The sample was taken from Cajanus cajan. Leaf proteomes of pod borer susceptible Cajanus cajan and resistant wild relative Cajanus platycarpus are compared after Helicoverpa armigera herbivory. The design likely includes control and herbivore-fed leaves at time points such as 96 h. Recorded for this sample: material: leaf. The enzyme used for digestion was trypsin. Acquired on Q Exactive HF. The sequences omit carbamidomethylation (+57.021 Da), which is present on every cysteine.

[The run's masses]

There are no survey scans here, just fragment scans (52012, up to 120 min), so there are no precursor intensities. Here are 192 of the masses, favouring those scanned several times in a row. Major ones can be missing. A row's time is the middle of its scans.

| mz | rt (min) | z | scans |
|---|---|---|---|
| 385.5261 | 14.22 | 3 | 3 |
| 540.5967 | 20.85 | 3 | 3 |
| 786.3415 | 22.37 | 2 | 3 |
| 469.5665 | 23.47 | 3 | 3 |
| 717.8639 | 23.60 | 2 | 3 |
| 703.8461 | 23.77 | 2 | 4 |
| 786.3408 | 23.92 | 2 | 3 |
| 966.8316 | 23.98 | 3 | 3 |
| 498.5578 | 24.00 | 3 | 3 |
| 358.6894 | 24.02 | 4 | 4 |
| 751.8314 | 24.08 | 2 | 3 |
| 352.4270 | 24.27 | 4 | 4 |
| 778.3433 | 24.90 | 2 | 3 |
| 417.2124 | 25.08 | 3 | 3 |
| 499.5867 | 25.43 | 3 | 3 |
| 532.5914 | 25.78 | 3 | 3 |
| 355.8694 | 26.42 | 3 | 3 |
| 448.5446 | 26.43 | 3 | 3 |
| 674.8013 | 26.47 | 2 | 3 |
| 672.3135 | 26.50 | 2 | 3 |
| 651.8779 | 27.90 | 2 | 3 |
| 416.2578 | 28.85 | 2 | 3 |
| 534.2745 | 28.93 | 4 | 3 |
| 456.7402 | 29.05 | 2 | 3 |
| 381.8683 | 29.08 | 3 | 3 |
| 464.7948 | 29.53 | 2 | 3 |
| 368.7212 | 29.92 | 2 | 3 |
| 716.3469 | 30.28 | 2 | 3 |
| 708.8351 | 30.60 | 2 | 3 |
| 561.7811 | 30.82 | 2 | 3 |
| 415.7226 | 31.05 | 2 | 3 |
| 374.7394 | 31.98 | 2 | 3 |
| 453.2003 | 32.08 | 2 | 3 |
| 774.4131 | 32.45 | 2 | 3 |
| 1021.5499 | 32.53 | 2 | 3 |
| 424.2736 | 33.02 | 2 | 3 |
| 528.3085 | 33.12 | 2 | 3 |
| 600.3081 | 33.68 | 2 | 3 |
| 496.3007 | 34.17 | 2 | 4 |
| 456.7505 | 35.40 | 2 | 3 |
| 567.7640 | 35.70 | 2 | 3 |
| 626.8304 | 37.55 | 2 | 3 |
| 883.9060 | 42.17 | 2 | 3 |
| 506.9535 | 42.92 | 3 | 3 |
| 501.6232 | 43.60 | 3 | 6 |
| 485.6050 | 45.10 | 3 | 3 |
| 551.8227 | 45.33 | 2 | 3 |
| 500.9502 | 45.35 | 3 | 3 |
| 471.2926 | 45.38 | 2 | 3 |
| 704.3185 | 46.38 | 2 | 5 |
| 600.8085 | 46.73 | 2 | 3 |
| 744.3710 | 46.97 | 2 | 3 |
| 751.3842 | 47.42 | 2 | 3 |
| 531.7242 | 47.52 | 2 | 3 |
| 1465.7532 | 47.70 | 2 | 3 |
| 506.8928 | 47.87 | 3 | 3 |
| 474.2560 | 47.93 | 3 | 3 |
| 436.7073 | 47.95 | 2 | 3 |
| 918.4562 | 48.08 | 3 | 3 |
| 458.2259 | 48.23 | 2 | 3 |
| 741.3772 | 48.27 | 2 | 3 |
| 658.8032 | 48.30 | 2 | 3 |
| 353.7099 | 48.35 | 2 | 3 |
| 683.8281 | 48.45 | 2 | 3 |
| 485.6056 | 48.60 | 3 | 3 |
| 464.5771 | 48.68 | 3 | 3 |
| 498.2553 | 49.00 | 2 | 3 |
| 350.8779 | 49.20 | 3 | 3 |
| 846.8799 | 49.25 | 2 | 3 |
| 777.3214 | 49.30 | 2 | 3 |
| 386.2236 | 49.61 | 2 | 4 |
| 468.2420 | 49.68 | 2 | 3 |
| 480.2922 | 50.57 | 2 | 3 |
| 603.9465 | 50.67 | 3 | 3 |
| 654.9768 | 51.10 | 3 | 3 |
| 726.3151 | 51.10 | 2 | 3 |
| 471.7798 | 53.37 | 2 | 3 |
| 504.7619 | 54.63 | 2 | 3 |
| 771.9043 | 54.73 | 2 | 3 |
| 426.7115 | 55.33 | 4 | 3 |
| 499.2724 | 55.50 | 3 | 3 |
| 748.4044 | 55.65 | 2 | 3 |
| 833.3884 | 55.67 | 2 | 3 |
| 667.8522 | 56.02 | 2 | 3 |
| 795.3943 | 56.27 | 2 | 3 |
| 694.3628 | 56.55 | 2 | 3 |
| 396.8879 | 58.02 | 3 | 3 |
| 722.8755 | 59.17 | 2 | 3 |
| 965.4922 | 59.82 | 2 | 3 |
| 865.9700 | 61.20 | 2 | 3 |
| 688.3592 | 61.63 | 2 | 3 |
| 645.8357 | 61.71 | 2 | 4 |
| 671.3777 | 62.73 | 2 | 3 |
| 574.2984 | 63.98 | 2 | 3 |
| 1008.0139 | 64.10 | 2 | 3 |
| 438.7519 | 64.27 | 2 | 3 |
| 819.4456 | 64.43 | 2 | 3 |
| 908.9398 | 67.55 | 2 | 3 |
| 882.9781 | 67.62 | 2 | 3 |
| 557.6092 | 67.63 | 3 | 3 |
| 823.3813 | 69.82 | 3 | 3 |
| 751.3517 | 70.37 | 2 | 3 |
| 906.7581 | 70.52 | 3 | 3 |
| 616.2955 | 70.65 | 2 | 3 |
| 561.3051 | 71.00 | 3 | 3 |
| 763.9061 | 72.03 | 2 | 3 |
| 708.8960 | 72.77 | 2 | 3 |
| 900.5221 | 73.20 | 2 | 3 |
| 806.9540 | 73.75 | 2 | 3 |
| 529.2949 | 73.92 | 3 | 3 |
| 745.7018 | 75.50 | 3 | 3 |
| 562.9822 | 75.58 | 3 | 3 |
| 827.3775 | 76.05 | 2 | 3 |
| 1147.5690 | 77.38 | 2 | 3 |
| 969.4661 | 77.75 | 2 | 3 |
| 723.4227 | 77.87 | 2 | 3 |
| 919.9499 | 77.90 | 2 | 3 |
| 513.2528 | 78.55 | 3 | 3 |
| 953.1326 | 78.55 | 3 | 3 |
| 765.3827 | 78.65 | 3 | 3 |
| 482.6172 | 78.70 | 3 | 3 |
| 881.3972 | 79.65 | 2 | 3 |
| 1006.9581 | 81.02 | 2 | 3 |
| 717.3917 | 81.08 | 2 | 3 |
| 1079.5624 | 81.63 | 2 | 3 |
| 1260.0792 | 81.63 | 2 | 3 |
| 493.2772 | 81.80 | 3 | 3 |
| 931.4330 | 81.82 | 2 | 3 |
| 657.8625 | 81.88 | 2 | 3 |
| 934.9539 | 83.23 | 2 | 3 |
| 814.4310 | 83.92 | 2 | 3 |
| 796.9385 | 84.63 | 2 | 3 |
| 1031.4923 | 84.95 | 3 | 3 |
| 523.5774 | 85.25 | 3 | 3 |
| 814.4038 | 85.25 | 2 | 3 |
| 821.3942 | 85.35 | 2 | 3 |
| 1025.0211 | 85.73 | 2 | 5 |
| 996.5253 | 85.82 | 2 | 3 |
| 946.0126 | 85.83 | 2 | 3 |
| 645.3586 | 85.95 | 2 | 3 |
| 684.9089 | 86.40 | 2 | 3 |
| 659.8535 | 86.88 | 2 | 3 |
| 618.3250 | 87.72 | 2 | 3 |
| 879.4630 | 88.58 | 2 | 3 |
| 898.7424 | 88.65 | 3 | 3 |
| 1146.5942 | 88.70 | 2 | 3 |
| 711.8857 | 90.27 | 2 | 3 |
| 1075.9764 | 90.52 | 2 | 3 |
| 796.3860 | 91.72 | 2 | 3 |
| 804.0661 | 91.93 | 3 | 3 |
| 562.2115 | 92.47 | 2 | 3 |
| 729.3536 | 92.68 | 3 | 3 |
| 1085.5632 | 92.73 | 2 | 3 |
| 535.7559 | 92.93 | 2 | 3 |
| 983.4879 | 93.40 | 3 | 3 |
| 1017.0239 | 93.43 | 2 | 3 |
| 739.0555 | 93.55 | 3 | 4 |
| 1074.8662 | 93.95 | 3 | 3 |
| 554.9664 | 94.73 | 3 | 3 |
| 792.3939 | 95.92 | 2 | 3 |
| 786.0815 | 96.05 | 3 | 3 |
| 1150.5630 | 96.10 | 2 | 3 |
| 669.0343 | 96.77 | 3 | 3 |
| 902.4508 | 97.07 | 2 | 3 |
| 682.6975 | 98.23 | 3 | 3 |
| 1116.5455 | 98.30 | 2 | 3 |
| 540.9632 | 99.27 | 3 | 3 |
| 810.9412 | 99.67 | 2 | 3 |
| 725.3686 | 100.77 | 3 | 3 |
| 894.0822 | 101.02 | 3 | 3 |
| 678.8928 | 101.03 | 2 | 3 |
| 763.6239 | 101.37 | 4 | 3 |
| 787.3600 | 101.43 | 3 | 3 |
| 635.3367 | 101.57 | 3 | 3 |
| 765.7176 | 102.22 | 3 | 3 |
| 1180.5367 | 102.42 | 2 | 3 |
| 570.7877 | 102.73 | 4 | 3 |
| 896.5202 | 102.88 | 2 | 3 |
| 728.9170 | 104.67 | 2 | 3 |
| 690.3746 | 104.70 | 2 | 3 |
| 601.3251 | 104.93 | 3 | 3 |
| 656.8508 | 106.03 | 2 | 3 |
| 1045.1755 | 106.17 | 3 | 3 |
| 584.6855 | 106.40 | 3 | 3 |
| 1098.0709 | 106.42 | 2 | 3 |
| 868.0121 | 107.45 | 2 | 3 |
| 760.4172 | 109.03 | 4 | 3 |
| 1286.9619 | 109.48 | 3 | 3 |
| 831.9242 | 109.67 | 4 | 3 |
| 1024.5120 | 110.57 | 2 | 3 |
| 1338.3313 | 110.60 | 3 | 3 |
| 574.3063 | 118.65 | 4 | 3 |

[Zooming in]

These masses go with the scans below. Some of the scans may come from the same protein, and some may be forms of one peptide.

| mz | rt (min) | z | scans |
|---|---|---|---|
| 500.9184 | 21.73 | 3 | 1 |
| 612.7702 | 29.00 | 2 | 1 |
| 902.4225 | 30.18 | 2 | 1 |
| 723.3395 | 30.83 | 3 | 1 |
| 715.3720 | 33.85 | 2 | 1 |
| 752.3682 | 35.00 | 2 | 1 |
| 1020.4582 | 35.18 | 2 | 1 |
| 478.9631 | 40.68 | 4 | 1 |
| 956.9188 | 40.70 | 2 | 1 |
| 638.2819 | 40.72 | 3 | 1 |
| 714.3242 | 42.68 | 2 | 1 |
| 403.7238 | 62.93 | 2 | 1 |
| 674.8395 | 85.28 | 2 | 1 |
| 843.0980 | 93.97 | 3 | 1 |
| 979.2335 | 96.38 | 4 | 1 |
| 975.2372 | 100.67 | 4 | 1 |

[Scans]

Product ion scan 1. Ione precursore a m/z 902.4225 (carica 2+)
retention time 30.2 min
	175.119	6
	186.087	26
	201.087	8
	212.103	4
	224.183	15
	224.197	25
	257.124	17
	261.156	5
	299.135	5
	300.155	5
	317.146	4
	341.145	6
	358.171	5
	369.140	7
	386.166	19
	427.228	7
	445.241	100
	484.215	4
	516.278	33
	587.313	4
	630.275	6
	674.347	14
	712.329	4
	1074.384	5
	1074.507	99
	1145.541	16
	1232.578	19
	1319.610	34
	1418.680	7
Rank 1: ANAEVSSAPDSTSAAPSGGK
Assignment confidence: 99%
What each peak is: 186.087 (b2); 201.087 (internal AE); 257.124 (b3); 261.156 (y3); 299.135 (internal PSGG); 300.155 (internal AEV); 358.171 (a4); 369.140 (b4-NH3); 386.166 (b4); 427.228 (y5-H2O); 445.241 (y5); 516.278 (y6); 587.313 (y7); 674.347 (y8); 712.329 (b8-H2O); 1074.507 (y12); 1145.541 (y13); 1232.578 (y14); 1319.610 (y15); 1418.680 (y16)

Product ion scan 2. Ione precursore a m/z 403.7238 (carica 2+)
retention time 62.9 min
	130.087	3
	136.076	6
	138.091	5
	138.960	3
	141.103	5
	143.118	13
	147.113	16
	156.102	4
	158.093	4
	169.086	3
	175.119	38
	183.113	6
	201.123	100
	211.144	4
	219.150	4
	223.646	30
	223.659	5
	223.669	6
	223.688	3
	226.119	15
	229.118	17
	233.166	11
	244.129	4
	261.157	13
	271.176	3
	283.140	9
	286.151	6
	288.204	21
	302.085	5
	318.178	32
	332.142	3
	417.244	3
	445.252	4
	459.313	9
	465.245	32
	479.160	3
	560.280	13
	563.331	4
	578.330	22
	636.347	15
Rank 1: DLLFGNK
Assignment confidence: 99%
What each peak is: 130.087 (y1-NH3); 147.113 (y1); 201.123 (a2); 229.118 (b2); 244.129 (y2-NH3); 261.157 (y2); 318.178 (y3); 465.245 (y4); 578.330 (y5)

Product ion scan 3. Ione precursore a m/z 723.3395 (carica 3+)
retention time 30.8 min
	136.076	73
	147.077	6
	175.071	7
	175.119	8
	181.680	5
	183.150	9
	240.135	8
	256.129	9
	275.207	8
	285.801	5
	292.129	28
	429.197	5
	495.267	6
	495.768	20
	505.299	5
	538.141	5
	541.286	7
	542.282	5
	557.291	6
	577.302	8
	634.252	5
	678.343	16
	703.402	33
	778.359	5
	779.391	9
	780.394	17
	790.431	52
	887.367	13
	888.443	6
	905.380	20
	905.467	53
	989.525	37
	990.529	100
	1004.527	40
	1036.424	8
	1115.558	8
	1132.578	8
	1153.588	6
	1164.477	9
Rank 1: SSVEKDGDSMQVDSPTTEKK
Assignment confidence: 90%
What each peak is: 147.077 (a2); 175.071 (b2); 256.129 (b3-H2O); 275.207 (y2); 429.197 (internal PTTE); 505.299 (y4); 557.291 (internal PTTEK); 703.402 (y6); 790.431 (y7); 887.367 (b9-H2O); 888.443 (y8-NH3); 905.380 (b9); 905.467 (y8); 1004.527 (y9); 1036.424 (b10); 1115.558 (y10-NH3); 1132.578 (y10); 1164.477 (b11)

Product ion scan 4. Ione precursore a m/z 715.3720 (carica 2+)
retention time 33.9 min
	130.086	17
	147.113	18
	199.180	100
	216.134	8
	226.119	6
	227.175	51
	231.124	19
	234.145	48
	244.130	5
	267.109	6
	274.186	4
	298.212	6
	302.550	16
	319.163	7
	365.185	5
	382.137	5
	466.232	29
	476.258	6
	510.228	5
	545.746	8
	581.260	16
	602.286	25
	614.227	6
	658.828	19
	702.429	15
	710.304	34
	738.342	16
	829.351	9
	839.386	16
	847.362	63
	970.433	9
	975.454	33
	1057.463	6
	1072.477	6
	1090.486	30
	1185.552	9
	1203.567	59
Rank 1: IILDKHEDTMSK
Assignment confidence: 99%
What each peak is: 130.086 (y1-NH3); 147.113 (y1); 199.180 (a2); 216.134 (y2-H2O); 227.175 (b2); 234.145 (y2); 244.130 (internal DK); 267.109 (internal HE); 365.185 (y3); 382.137 (internal HED); 466.232 (y4); 510.228 (internal DKHE); 545.746 (y9^2); 581.260 (y5); 602.286 (y10^2); 658.828 (y11^2); 702.429 (b6-H2O); 710.304 (y6); 829.351 (y7-H2O); 847.362 (y7); 975.454 (y8); 1072.477 (y9-H2O); 1090.486 (y9); 1185.552 (y10-H2O); 1203.567 (y10)

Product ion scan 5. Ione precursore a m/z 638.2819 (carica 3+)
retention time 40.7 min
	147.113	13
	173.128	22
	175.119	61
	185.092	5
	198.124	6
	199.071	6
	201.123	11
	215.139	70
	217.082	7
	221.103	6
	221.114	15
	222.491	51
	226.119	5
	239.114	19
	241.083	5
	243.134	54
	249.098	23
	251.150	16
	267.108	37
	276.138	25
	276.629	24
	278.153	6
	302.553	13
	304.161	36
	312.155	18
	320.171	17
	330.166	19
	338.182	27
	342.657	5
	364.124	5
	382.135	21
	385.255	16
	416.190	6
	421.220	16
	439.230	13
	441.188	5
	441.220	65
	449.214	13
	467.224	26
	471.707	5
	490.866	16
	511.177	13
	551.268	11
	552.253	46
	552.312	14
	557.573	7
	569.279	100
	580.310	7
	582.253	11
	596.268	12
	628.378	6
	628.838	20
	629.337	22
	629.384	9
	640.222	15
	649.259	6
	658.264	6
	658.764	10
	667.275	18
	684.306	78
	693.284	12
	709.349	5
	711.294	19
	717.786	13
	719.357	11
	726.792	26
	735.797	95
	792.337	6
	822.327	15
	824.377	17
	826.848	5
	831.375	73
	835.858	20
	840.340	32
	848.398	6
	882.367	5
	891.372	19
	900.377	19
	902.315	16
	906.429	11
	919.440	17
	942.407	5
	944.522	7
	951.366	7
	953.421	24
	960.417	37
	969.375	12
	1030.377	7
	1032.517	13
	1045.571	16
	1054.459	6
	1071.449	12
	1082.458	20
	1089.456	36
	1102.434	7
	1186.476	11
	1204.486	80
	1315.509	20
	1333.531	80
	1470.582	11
Rank 1: IESLHEDEEFDQHQ(+0.98)R
Assignment confidence: 99%
What each peak is: 173.128 (internal SL-CO); 175.119 (y1); 199.071 (internal ES-H2O); 201.123 (internal SL); 215.139 (a2); 217.082 (internal ES); 221.114 (y3^2); 239.114 (internal HE-CO); 243.134 (b2); 249.098 (internal HE-H2O); 251.150 (internal LH); 267.108 (internal HE); 276.629 (y4-NH3^2); 304.161 (y2); 312.155 (b3-H2O); 320.171 (internal SLH-H2O); 330.166 (b3); 338.182 (internal SLH); 342.657 (y5^2); 364.124 (internal HED-H2O); 382.135 (internal HED); 416.190 (y6^2); 441.220 (y3); 467.224 (internal ESLH); 471.707 (y7-H2O^2); 511.177 (internal HEDE); 551.268 (y4-H2O); 552.253 (y4-NH3); 552.312 (a5); 557.573 (y13^3); 569.279 (y4); 580.310 (b5); 658.264 (y10-H2O^2); 684.306 (y5); 709.349 (b6); 726.792 (y11-H2O^2); 735.797 (y11^2); 792.337 (y12^2); 824.377 (b7); 826.848 (y13-H2O^2); 831.375 (y6); 835.858 (y13^2); 891.372 (y14-H2O^2); 900.377 (y14^2); 942.407 (y7-H2O); 953.421 (b8); 960.417 (y7); 1071.449 (y8-H2O); 1082.458 (b9); 1089.456 (y8); 1186.476 (y9-H2O); 1204.486 (y9); 1315.509 (y10-H2O); 1333.531 (y10); 1470.582 (y11)

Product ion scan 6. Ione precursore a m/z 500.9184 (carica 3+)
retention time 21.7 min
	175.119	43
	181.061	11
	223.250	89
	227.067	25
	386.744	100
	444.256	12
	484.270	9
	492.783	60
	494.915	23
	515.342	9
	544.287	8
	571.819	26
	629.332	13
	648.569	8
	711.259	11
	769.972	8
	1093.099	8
Rank 1: QDDGTPDKD(+14.02)AIRR
Assignment confidence: 60%
Other contenders: QDDGTPDK(+14.02)DAIRR (confidence 25%); QDDGTPDKDAIR(+14.02)R (confidence 5%)
The site of the modification is ambiguous.
What each peak is (best match): 175.119 (y1); 227.067 (b2-NH3); 386.744 (y6^2); 444.256 (y7^2); 484.270 (y8-NH3^2); 492.783 (y8^2); 494.915 (prec-H2O^3); 515.342 (y4); 571.819 (y10^2); 629.332 (y11^2); 711.259 (b7-H2O)

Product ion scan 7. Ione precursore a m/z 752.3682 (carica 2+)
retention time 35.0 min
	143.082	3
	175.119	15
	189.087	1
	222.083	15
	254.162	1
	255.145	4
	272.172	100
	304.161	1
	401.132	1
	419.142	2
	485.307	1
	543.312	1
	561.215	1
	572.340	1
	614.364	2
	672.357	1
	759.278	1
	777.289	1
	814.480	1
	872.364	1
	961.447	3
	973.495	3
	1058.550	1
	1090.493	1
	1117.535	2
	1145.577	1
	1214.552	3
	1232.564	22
Rank 1: AAESSDESIKVDPR
Assignment confidence: 99%
What each peak is: 143.082 (b2); 175.119 (y1); 254.162 (y2-H2O); 255.145 (y2-NH3); 272.172 (y2); 419.142 (internal ESSD); 561.215 (b6); 614.364 (y5); 759.278 (b8-H2O); 777.289 (b8); 814.480 (y7); 872.364 (b9-H2O); 1058.550 (y9); 1117.535 (b11); 1145.577 (y10); 1214.552 (b12-H2O); 1232.564 (b12)

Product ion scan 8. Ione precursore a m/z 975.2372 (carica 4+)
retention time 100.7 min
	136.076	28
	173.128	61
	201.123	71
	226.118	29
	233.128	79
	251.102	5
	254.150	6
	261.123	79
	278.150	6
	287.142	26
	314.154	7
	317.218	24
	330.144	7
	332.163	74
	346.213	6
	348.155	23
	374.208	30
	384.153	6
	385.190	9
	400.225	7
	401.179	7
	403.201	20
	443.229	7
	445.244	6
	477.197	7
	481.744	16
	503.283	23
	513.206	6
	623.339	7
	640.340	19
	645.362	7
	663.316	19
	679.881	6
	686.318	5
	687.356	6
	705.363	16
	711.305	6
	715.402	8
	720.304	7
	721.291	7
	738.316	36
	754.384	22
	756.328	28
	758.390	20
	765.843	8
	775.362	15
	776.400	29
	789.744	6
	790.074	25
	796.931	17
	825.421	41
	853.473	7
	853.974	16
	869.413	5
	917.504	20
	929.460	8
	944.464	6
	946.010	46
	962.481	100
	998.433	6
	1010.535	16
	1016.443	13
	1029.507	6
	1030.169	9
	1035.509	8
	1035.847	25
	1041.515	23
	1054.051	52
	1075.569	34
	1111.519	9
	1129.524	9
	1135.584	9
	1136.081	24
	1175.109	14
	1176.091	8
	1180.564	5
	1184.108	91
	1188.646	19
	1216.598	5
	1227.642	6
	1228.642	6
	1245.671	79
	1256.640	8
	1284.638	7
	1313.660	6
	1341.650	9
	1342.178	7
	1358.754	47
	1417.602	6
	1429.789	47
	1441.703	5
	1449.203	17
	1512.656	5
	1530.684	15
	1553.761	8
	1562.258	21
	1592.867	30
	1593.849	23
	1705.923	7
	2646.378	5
Rank 1: SLMAPYLPQGGTGGGGSPYSEGGALYALGLIHANHGEGIK
Assignment confidence: 99%
What each peak is: 136.076 (imm. Y); 173.128 (a2); 201.123 (b2); 226.118 (internal PQ); 233.128 (internal PY-CO); 251.102 (internal YS); 261.123 (internal PY); 314.154 (b3-H2O); 317.218 (y3); 330.144 (internal SPY-H2O); 332.163 (b3); 348.155 (internal SPY); 374.208 (internal PYL); 385.190 (b4-H2O); 403.201 (b4); 445.244 (internal APYL); 477.197 (internal PYSE); 481.744 (y9^2); 503.283 (y5); 623.339 (y12^2); 640.340 (y6); 663.316 (b6); 679.881 (y13^2); 715.402 (y14^2); 754.384 (y7); 758.390 (b7-H2O); 776.400 (b7); 789.744 (y23^3); 796.931 (y15^2); 825.421 (y8); 853.473 (y16^2); 917.504 (y18^2); 944.464 (y9-H2O); 946.010 (y19^2); 962.481 (y9); 1010.535 (y20^2); 1041.515 (y33^3); 1054.051 (y21^2); 1075.569 (y10); 1135.584 (y22^2); 1175.109 (y23-H2O^2); 1184.108 (y23^2); 1188.646 (y11); 1216.598 (b12); 1228.642 (y12-NH3); 1245.671 (y12); 1284.638 (y26^2); 1358.754 (y13); 1429.789 (y14); 1449.203 (y31^2); 1592.867 (y15)

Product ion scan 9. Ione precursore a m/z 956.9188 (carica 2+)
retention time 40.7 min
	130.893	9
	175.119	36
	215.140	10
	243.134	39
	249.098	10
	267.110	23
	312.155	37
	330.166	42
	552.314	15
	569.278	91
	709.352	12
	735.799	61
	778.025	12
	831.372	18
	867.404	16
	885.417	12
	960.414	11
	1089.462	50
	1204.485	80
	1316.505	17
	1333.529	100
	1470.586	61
The same neutral mass as scan 5, in a different charge state and at about the same time. The peaks in common include scan 5's y4, y6, y7, y8, y9, y10, y11 and y11^2.
Rank 1: IESLHEDEEFDQHQ(+0.98)R
Assignment confidence: 65%
Other contenders: IESLHEDEEFDQ(+0.98)HQR (confidence 35%)
The site of the modification is ambiguous.
What each peak is (best match): 175.119 (y1); 215.140 (a2); 243.134 (b2); 249.098 (internal HE-H2O); 267.110 (internal HE); 312.155 (b3-H2O); 330.166 (b3); 569.278 (y4); 709.352 (b6); 735.799 (y11^2); 831.372 (y6); 960.414 (y7); 1089.462 (y8); 1204.485 (y9); 1316.505 (y10-NH3); 1333.529 (y10); 1470.586 (y11)

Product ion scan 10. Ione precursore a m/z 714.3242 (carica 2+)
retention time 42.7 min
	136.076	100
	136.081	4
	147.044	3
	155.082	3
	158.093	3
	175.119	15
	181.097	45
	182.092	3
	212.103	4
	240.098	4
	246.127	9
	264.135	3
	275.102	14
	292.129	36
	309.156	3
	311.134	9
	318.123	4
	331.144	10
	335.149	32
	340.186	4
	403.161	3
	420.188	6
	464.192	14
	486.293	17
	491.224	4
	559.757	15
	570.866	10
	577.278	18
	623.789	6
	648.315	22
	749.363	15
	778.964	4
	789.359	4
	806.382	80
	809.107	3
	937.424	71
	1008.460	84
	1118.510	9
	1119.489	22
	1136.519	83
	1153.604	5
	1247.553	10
Rank 1: YQQAMGTAIECR
Assignment confidence: 99%
What each peak is: 136.076 (imm. Y); 158.093 (y1-NH3); 175.119 (y1); 264.135 (a2); 275.102 (b2-NH3); 292.129 (b2); 318.123 (y2-NH3); 331.144 (internal QAM); 335.149 (y2); 403.161 (b3-NH3); 420.188 (b3); 464.192 (y3); 491.224 (b4); 559.757 (y10-H2O^2); 577.278 (y4); 623.789 (y11-H2O^2); 648.315 (y5); 749.363 (y6); 789.359 (y7-NH3); 806.382 (y7); 937.424 (y8); 1008.460 (y9); 1118.510 (y10-H2O); 1119.489 (y10-NH3); 1136.519 (y10); 1247.553 (y11-NH3)

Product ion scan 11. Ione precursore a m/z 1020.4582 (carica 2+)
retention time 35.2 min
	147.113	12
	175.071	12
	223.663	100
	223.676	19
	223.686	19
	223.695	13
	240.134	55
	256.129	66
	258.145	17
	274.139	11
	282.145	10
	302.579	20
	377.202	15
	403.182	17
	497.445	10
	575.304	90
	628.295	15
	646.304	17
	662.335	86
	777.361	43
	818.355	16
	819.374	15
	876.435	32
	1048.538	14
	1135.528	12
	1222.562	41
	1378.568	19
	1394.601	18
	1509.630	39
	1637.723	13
Against scan 3, this peptide measures about 128.09 Da lighter. Shared peaks include that scan's b2. Shifted by that mass: that scan's y2 to 147.113 (y1 here), y4 to 377.202 (y3 here), y6 to 575.304 (y5 here), y7 to 662.335 (y6 here), y8 to 777.361 (y7 here).
Rank 1: SSVEKDGDSMQVDSPTTEK
Assignment confidence: 99%
What each peak is: 147.113 (y1); 175.071 (b2); 256.129 (b3-H2O); 258.145 (y2-H2O); 274.139 (b3); 377.202 (y3); 403.182 (b4); 575.304 (y5); 628.295 (b6-H2O); 646.304 (b6); 662.335 (y6); 777.361 (y7); 818.355 (b8); 819.374 (y15^2); 876.435 (y8); 1135.528 (y10); 1222.562 (y11); 1378.568 (b13); 1394.601 (y13); 1509.630 (y14); 1637.723 (y15)

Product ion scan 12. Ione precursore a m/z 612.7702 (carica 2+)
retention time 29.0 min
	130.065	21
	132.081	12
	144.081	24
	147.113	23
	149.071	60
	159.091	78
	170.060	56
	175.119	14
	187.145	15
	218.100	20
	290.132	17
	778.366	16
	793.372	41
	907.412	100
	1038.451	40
Rank 1: WMNSNSSEAAK
Assignment confidence: 90%
What each peak is: 147.113 (y1); 159.091 (imm. W); 290.132 (a2); 793.372 (y8); 907.412 (y9); 1038.451 (y10)

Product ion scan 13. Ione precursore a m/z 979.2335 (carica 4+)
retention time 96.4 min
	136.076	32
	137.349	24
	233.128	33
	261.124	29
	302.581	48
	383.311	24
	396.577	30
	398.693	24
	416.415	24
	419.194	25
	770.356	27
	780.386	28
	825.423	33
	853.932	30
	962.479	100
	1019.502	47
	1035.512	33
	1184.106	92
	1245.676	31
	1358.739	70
Against scan 8, the neutral mass is about 15.99 Da heavier. The peaks in common include that scan's y8, y9, y12, y13 and y23^2. Moved by the same mass: scan 8's b4 to 419.194.
Rank 1: SLM(+15.99)APYLPQGGTGGGGSPYSEGGALYALGLIHANHGEGIK
Assignment confidence: 60%
What each peak is: 136.076 (imm. Y); 233.128 (internal PY-CO); 261.124 (internal PY); 419.194 (b4); 825.423 (y8); 962.479 (y9); 1184.106 (y23^2); 1245.676 (y12); 1358.739 (y13)

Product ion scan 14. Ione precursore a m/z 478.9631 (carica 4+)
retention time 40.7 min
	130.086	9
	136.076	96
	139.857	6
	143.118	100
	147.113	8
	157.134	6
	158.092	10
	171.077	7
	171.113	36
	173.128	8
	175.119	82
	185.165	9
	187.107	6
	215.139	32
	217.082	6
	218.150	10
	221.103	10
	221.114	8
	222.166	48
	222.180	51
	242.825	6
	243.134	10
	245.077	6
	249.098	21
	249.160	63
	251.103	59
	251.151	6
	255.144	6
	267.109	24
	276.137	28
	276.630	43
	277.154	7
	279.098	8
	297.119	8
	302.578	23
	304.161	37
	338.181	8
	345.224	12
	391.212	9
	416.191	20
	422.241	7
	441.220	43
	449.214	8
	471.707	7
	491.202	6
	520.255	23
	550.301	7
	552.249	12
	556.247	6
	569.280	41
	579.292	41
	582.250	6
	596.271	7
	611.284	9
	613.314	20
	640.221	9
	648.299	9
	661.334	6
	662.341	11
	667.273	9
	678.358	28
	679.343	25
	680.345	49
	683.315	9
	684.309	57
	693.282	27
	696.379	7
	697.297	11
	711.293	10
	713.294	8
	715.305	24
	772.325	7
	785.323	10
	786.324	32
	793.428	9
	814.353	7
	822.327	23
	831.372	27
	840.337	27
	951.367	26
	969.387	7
The same neutral mass as scan 5, at another charge and at about the same time. Recurring here: that scan's y1, y2, y3, y3^2, y4, y5, y6 and y6^2.
Rank 1: IESLHEDEEFDQHQ(+0.98)R
Assignment confidence: 99%
What each peak is: 158.092 (y1-NH3); 175.119 (y1); 215.139 (a2); 221.114 (y3^2); 243.134 (b2); 276.630 (y4-NH3^2); 304.161 (y2); 338.181 (internal SLH); 416.191 (y6^2); 441.220 (y3); 471.707 (y7-H2O^2); 552.249 (y4-NH3); 569.280 (y4); 667.273 (y10^2); 684.309 (y5); 814.353 (y6-NH3); 831.372 (y6)

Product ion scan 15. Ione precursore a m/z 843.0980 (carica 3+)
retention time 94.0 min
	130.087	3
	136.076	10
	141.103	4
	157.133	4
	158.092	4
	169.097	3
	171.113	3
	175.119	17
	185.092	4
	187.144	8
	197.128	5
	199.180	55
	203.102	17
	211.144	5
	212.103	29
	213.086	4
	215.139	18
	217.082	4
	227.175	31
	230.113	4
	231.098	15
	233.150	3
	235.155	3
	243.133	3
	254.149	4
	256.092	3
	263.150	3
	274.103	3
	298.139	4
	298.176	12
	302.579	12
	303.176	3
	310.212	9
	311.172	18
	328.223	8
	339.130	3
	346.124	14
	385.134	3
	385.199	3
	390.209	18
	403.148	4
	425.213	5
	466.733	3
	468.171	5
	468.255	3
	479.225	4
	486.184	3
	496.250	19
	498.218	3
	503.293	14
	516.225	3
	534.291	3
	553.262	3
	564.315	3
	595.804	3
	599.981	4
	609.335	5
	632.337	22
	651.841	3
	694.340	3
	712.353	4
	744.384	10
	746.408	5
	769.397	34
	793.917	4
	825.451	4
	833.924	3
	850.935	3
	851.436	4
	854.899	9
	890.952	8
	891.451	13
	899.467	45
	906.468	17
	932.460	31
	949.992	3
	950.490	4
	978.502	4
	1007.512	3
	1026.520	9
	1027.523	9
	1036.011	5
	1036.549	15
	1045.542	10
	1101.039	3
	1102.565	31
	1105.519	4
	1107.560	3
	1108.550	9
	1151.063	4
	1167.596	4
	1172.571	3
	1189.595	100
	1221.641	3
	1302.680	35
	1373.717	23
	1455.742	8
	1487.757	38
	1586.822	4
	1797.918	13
Rank 1: ILTEDGTPNVNAISGLYHEISQR
Assignment confidence: 99%
What each peak is: 136.076 (imm. Y); 158.092 (y1-NH3); 171.113 (internal GL); 175.119 (y1); 187.144 (internal LT-CO); 197.128 (internal LT-H2O); 199.180 (a2); 203.102 (internal TE-CO); 212.103 (internal PN); 213.086 (internal TE-H2O); 215.139 (internal LT); 227.175 (b2); 231.098 (internal TE); 243.133 (internal EI); 256.092 (internal DGT-H2O); 274.103 (internal DGT); 303.176 (y2); 310.212 (b3-H2O); 311.172 (internal PNV); 328.223 (b3); 346.124 (internal TED); 385.199 (y6^2); 390.209 (y3); 403.148 (internal TEDG); 425.213 (internal PNVN); 466.733 (y7^2); 496.250 (internal PNVNA); 503.293 (y4); 609.335 (internal PNVNAI); 632.337 (y5); 651.841 (y11^2); 712.353 (b7-H2O); 744.384 (y13^2); 769.397 (y6); 793.917 (y14^2); 850.935 (y15^2); 851.436 (y15^2 13C); 890.952 (y16-NH3^2); 891.451 (y16-NH3^2 13C); 899.467 (y16^2); 932.460 (y7); 949.992 (y17^2); 950.490 (y17^2 13C); 978.502 (y18^2); 1027.523 (y8-H2O); 1036.011 (y19^2); 1045.542 (y8); 1102.565 (y9); 1151.063 (y21^2); 1172.571 (y10-NH3); 1189.595 (y10); 1302.680 (y11); 1373.717 (y12); 1487.757 (y13); 1586.822 (y14); 1797.918 (y16)

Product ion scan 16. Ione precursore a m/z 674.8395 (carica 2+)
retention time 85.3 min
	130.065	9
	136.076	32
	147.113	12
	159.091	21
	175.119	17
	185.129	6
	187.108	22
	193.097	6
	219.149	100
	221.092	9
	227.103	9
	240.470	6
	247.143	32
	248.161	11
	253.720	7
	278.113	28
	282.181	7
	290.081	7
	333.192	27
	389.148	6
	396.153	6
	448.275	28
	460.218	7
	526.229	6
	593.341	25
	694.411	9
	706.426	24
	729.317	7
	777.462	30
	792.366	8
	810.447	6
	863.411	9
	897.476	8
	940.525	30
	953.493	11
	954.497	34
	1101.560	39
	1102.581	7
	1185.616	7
Rank 1: YGGMYALALAYR
Assignment confidence: 99%
What each peak is: 136.076 (imm. Y); 175.119 (y1); 193.097 (a2); 221.092 (b2); 278.113 (b3); 593.341 (y5); 706.426 (y6); 777.462 (y7); 940.525 (y8); 1185.616 (y11)

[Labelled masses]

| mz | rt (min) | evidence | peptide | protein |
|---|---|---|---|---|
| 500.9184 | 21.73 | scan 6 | QDDGTPDKD(+14.02)AIRR (site uncertain) | EF-hand domain-containing protein (A0A151QYG9) |
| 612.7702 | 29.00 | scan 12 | WMNSNSSEAAK | EF-hand domain-containing protein (A0A151QYG9) |
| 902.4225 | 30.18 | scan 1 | ANAEVSSAPDSTSAAPSGGK | 26S proteasome non-ATPase regulatory subunit 1 homolog (A0A151T358) |
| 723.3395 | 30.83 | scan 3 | SSVEKDGDSMQVDSPTTEKK | 26S proteasome non-ATPase regulatory subunit 1 homolog (A0A151T358) |
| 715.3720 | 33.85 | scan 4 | IILDKHEDTMSK | 26S proteasome non-ATPase regulatory subunit 1 homolog (A0A151T358) |
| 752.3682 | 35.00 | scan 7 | AAESSDESIKVDPR | 26S proteasome non-ATPase regulatory subunit 1 homolog (A0A151T358) |
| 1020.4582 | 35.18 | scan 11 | SSVEKDGDSMQVDSPTTEK | 26S proteasome non-ATPase regulatory subunit 1 homolog (A0A151T358) |
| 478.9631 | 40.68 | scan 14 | IESLHEDEEFDQHQ(+0.98)R | 26S proteasome non-ATPase regulatory subunit 1 homolog (A0A151T358) |
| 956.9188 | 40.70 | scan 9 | IESLHEDEEFDQHQ(+0.98)R (site uncertain) | 26S proteasome non-ATPase regulatory subunit 1 homolog (A0A151T358) |
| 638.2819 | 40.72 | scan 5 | IESLHEDEEFDQHQ(+0.98)R | 26S proteasome non-ATPase regulatory subunit 1 homolog (A0A151T358) |
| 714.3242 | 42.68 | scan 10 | YQQAMGTAIECR | 26S proteasome non-ATPase regulatory subunit 1 homolog (A0A151T358) |
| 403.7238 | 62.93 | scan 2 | DLLFGNK | EF-hand domain-containing protein (A0A151QYG9) |
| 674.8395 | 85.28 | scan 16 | YGGMYALALAYR | 26S proteasome non-ATPase regulatory subunit 1 homolog (A0A151T358) |
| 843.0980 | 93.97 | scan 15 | ILTEDGTPNVNAISGLYHEISQR | EF-hand domain-containing protein (A0A151QYG9) |
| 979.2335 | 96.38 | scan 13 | SLM(+15.99)APYLPQGGTGGGGSPYSEGGALYALGLIHANHGEGIK (uncertain) | 26S proteasome non-ATPase regulatory subunit 1 homolog (A0A151T358), if the peptide is right |
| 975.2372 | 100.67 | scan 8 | SLMAPYLPQGGTGGGGSPYSEGGALYALGLIHANHGEGIK | 26S proteasome non-ATPase regulatory subunit 1 homolog (A0A151T358) |

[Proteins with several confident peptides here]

- Scans 1, 3, 4, 5, 7, 8, 9, 10, 11, 14 and 16: 9 peptides of 26S proteasome non-ATPase regulatory subunit 1 homolog (KK1_015984, A0A151T358). These scans cover residues 49-63, 121-134, 152-163, 437-476, 597-608, 733-744, 869-888 and 891-910 of its 1009 residues. Scan 13 may belong here too.
- Scans 2, 6, 12 and 15: 4 peptides of EF-hand domain-containing protein (KK1_043589, A0A151QYG9). These scans cover residues 297-319, 331-337, 436-448 and 512-522 of its 708 residues.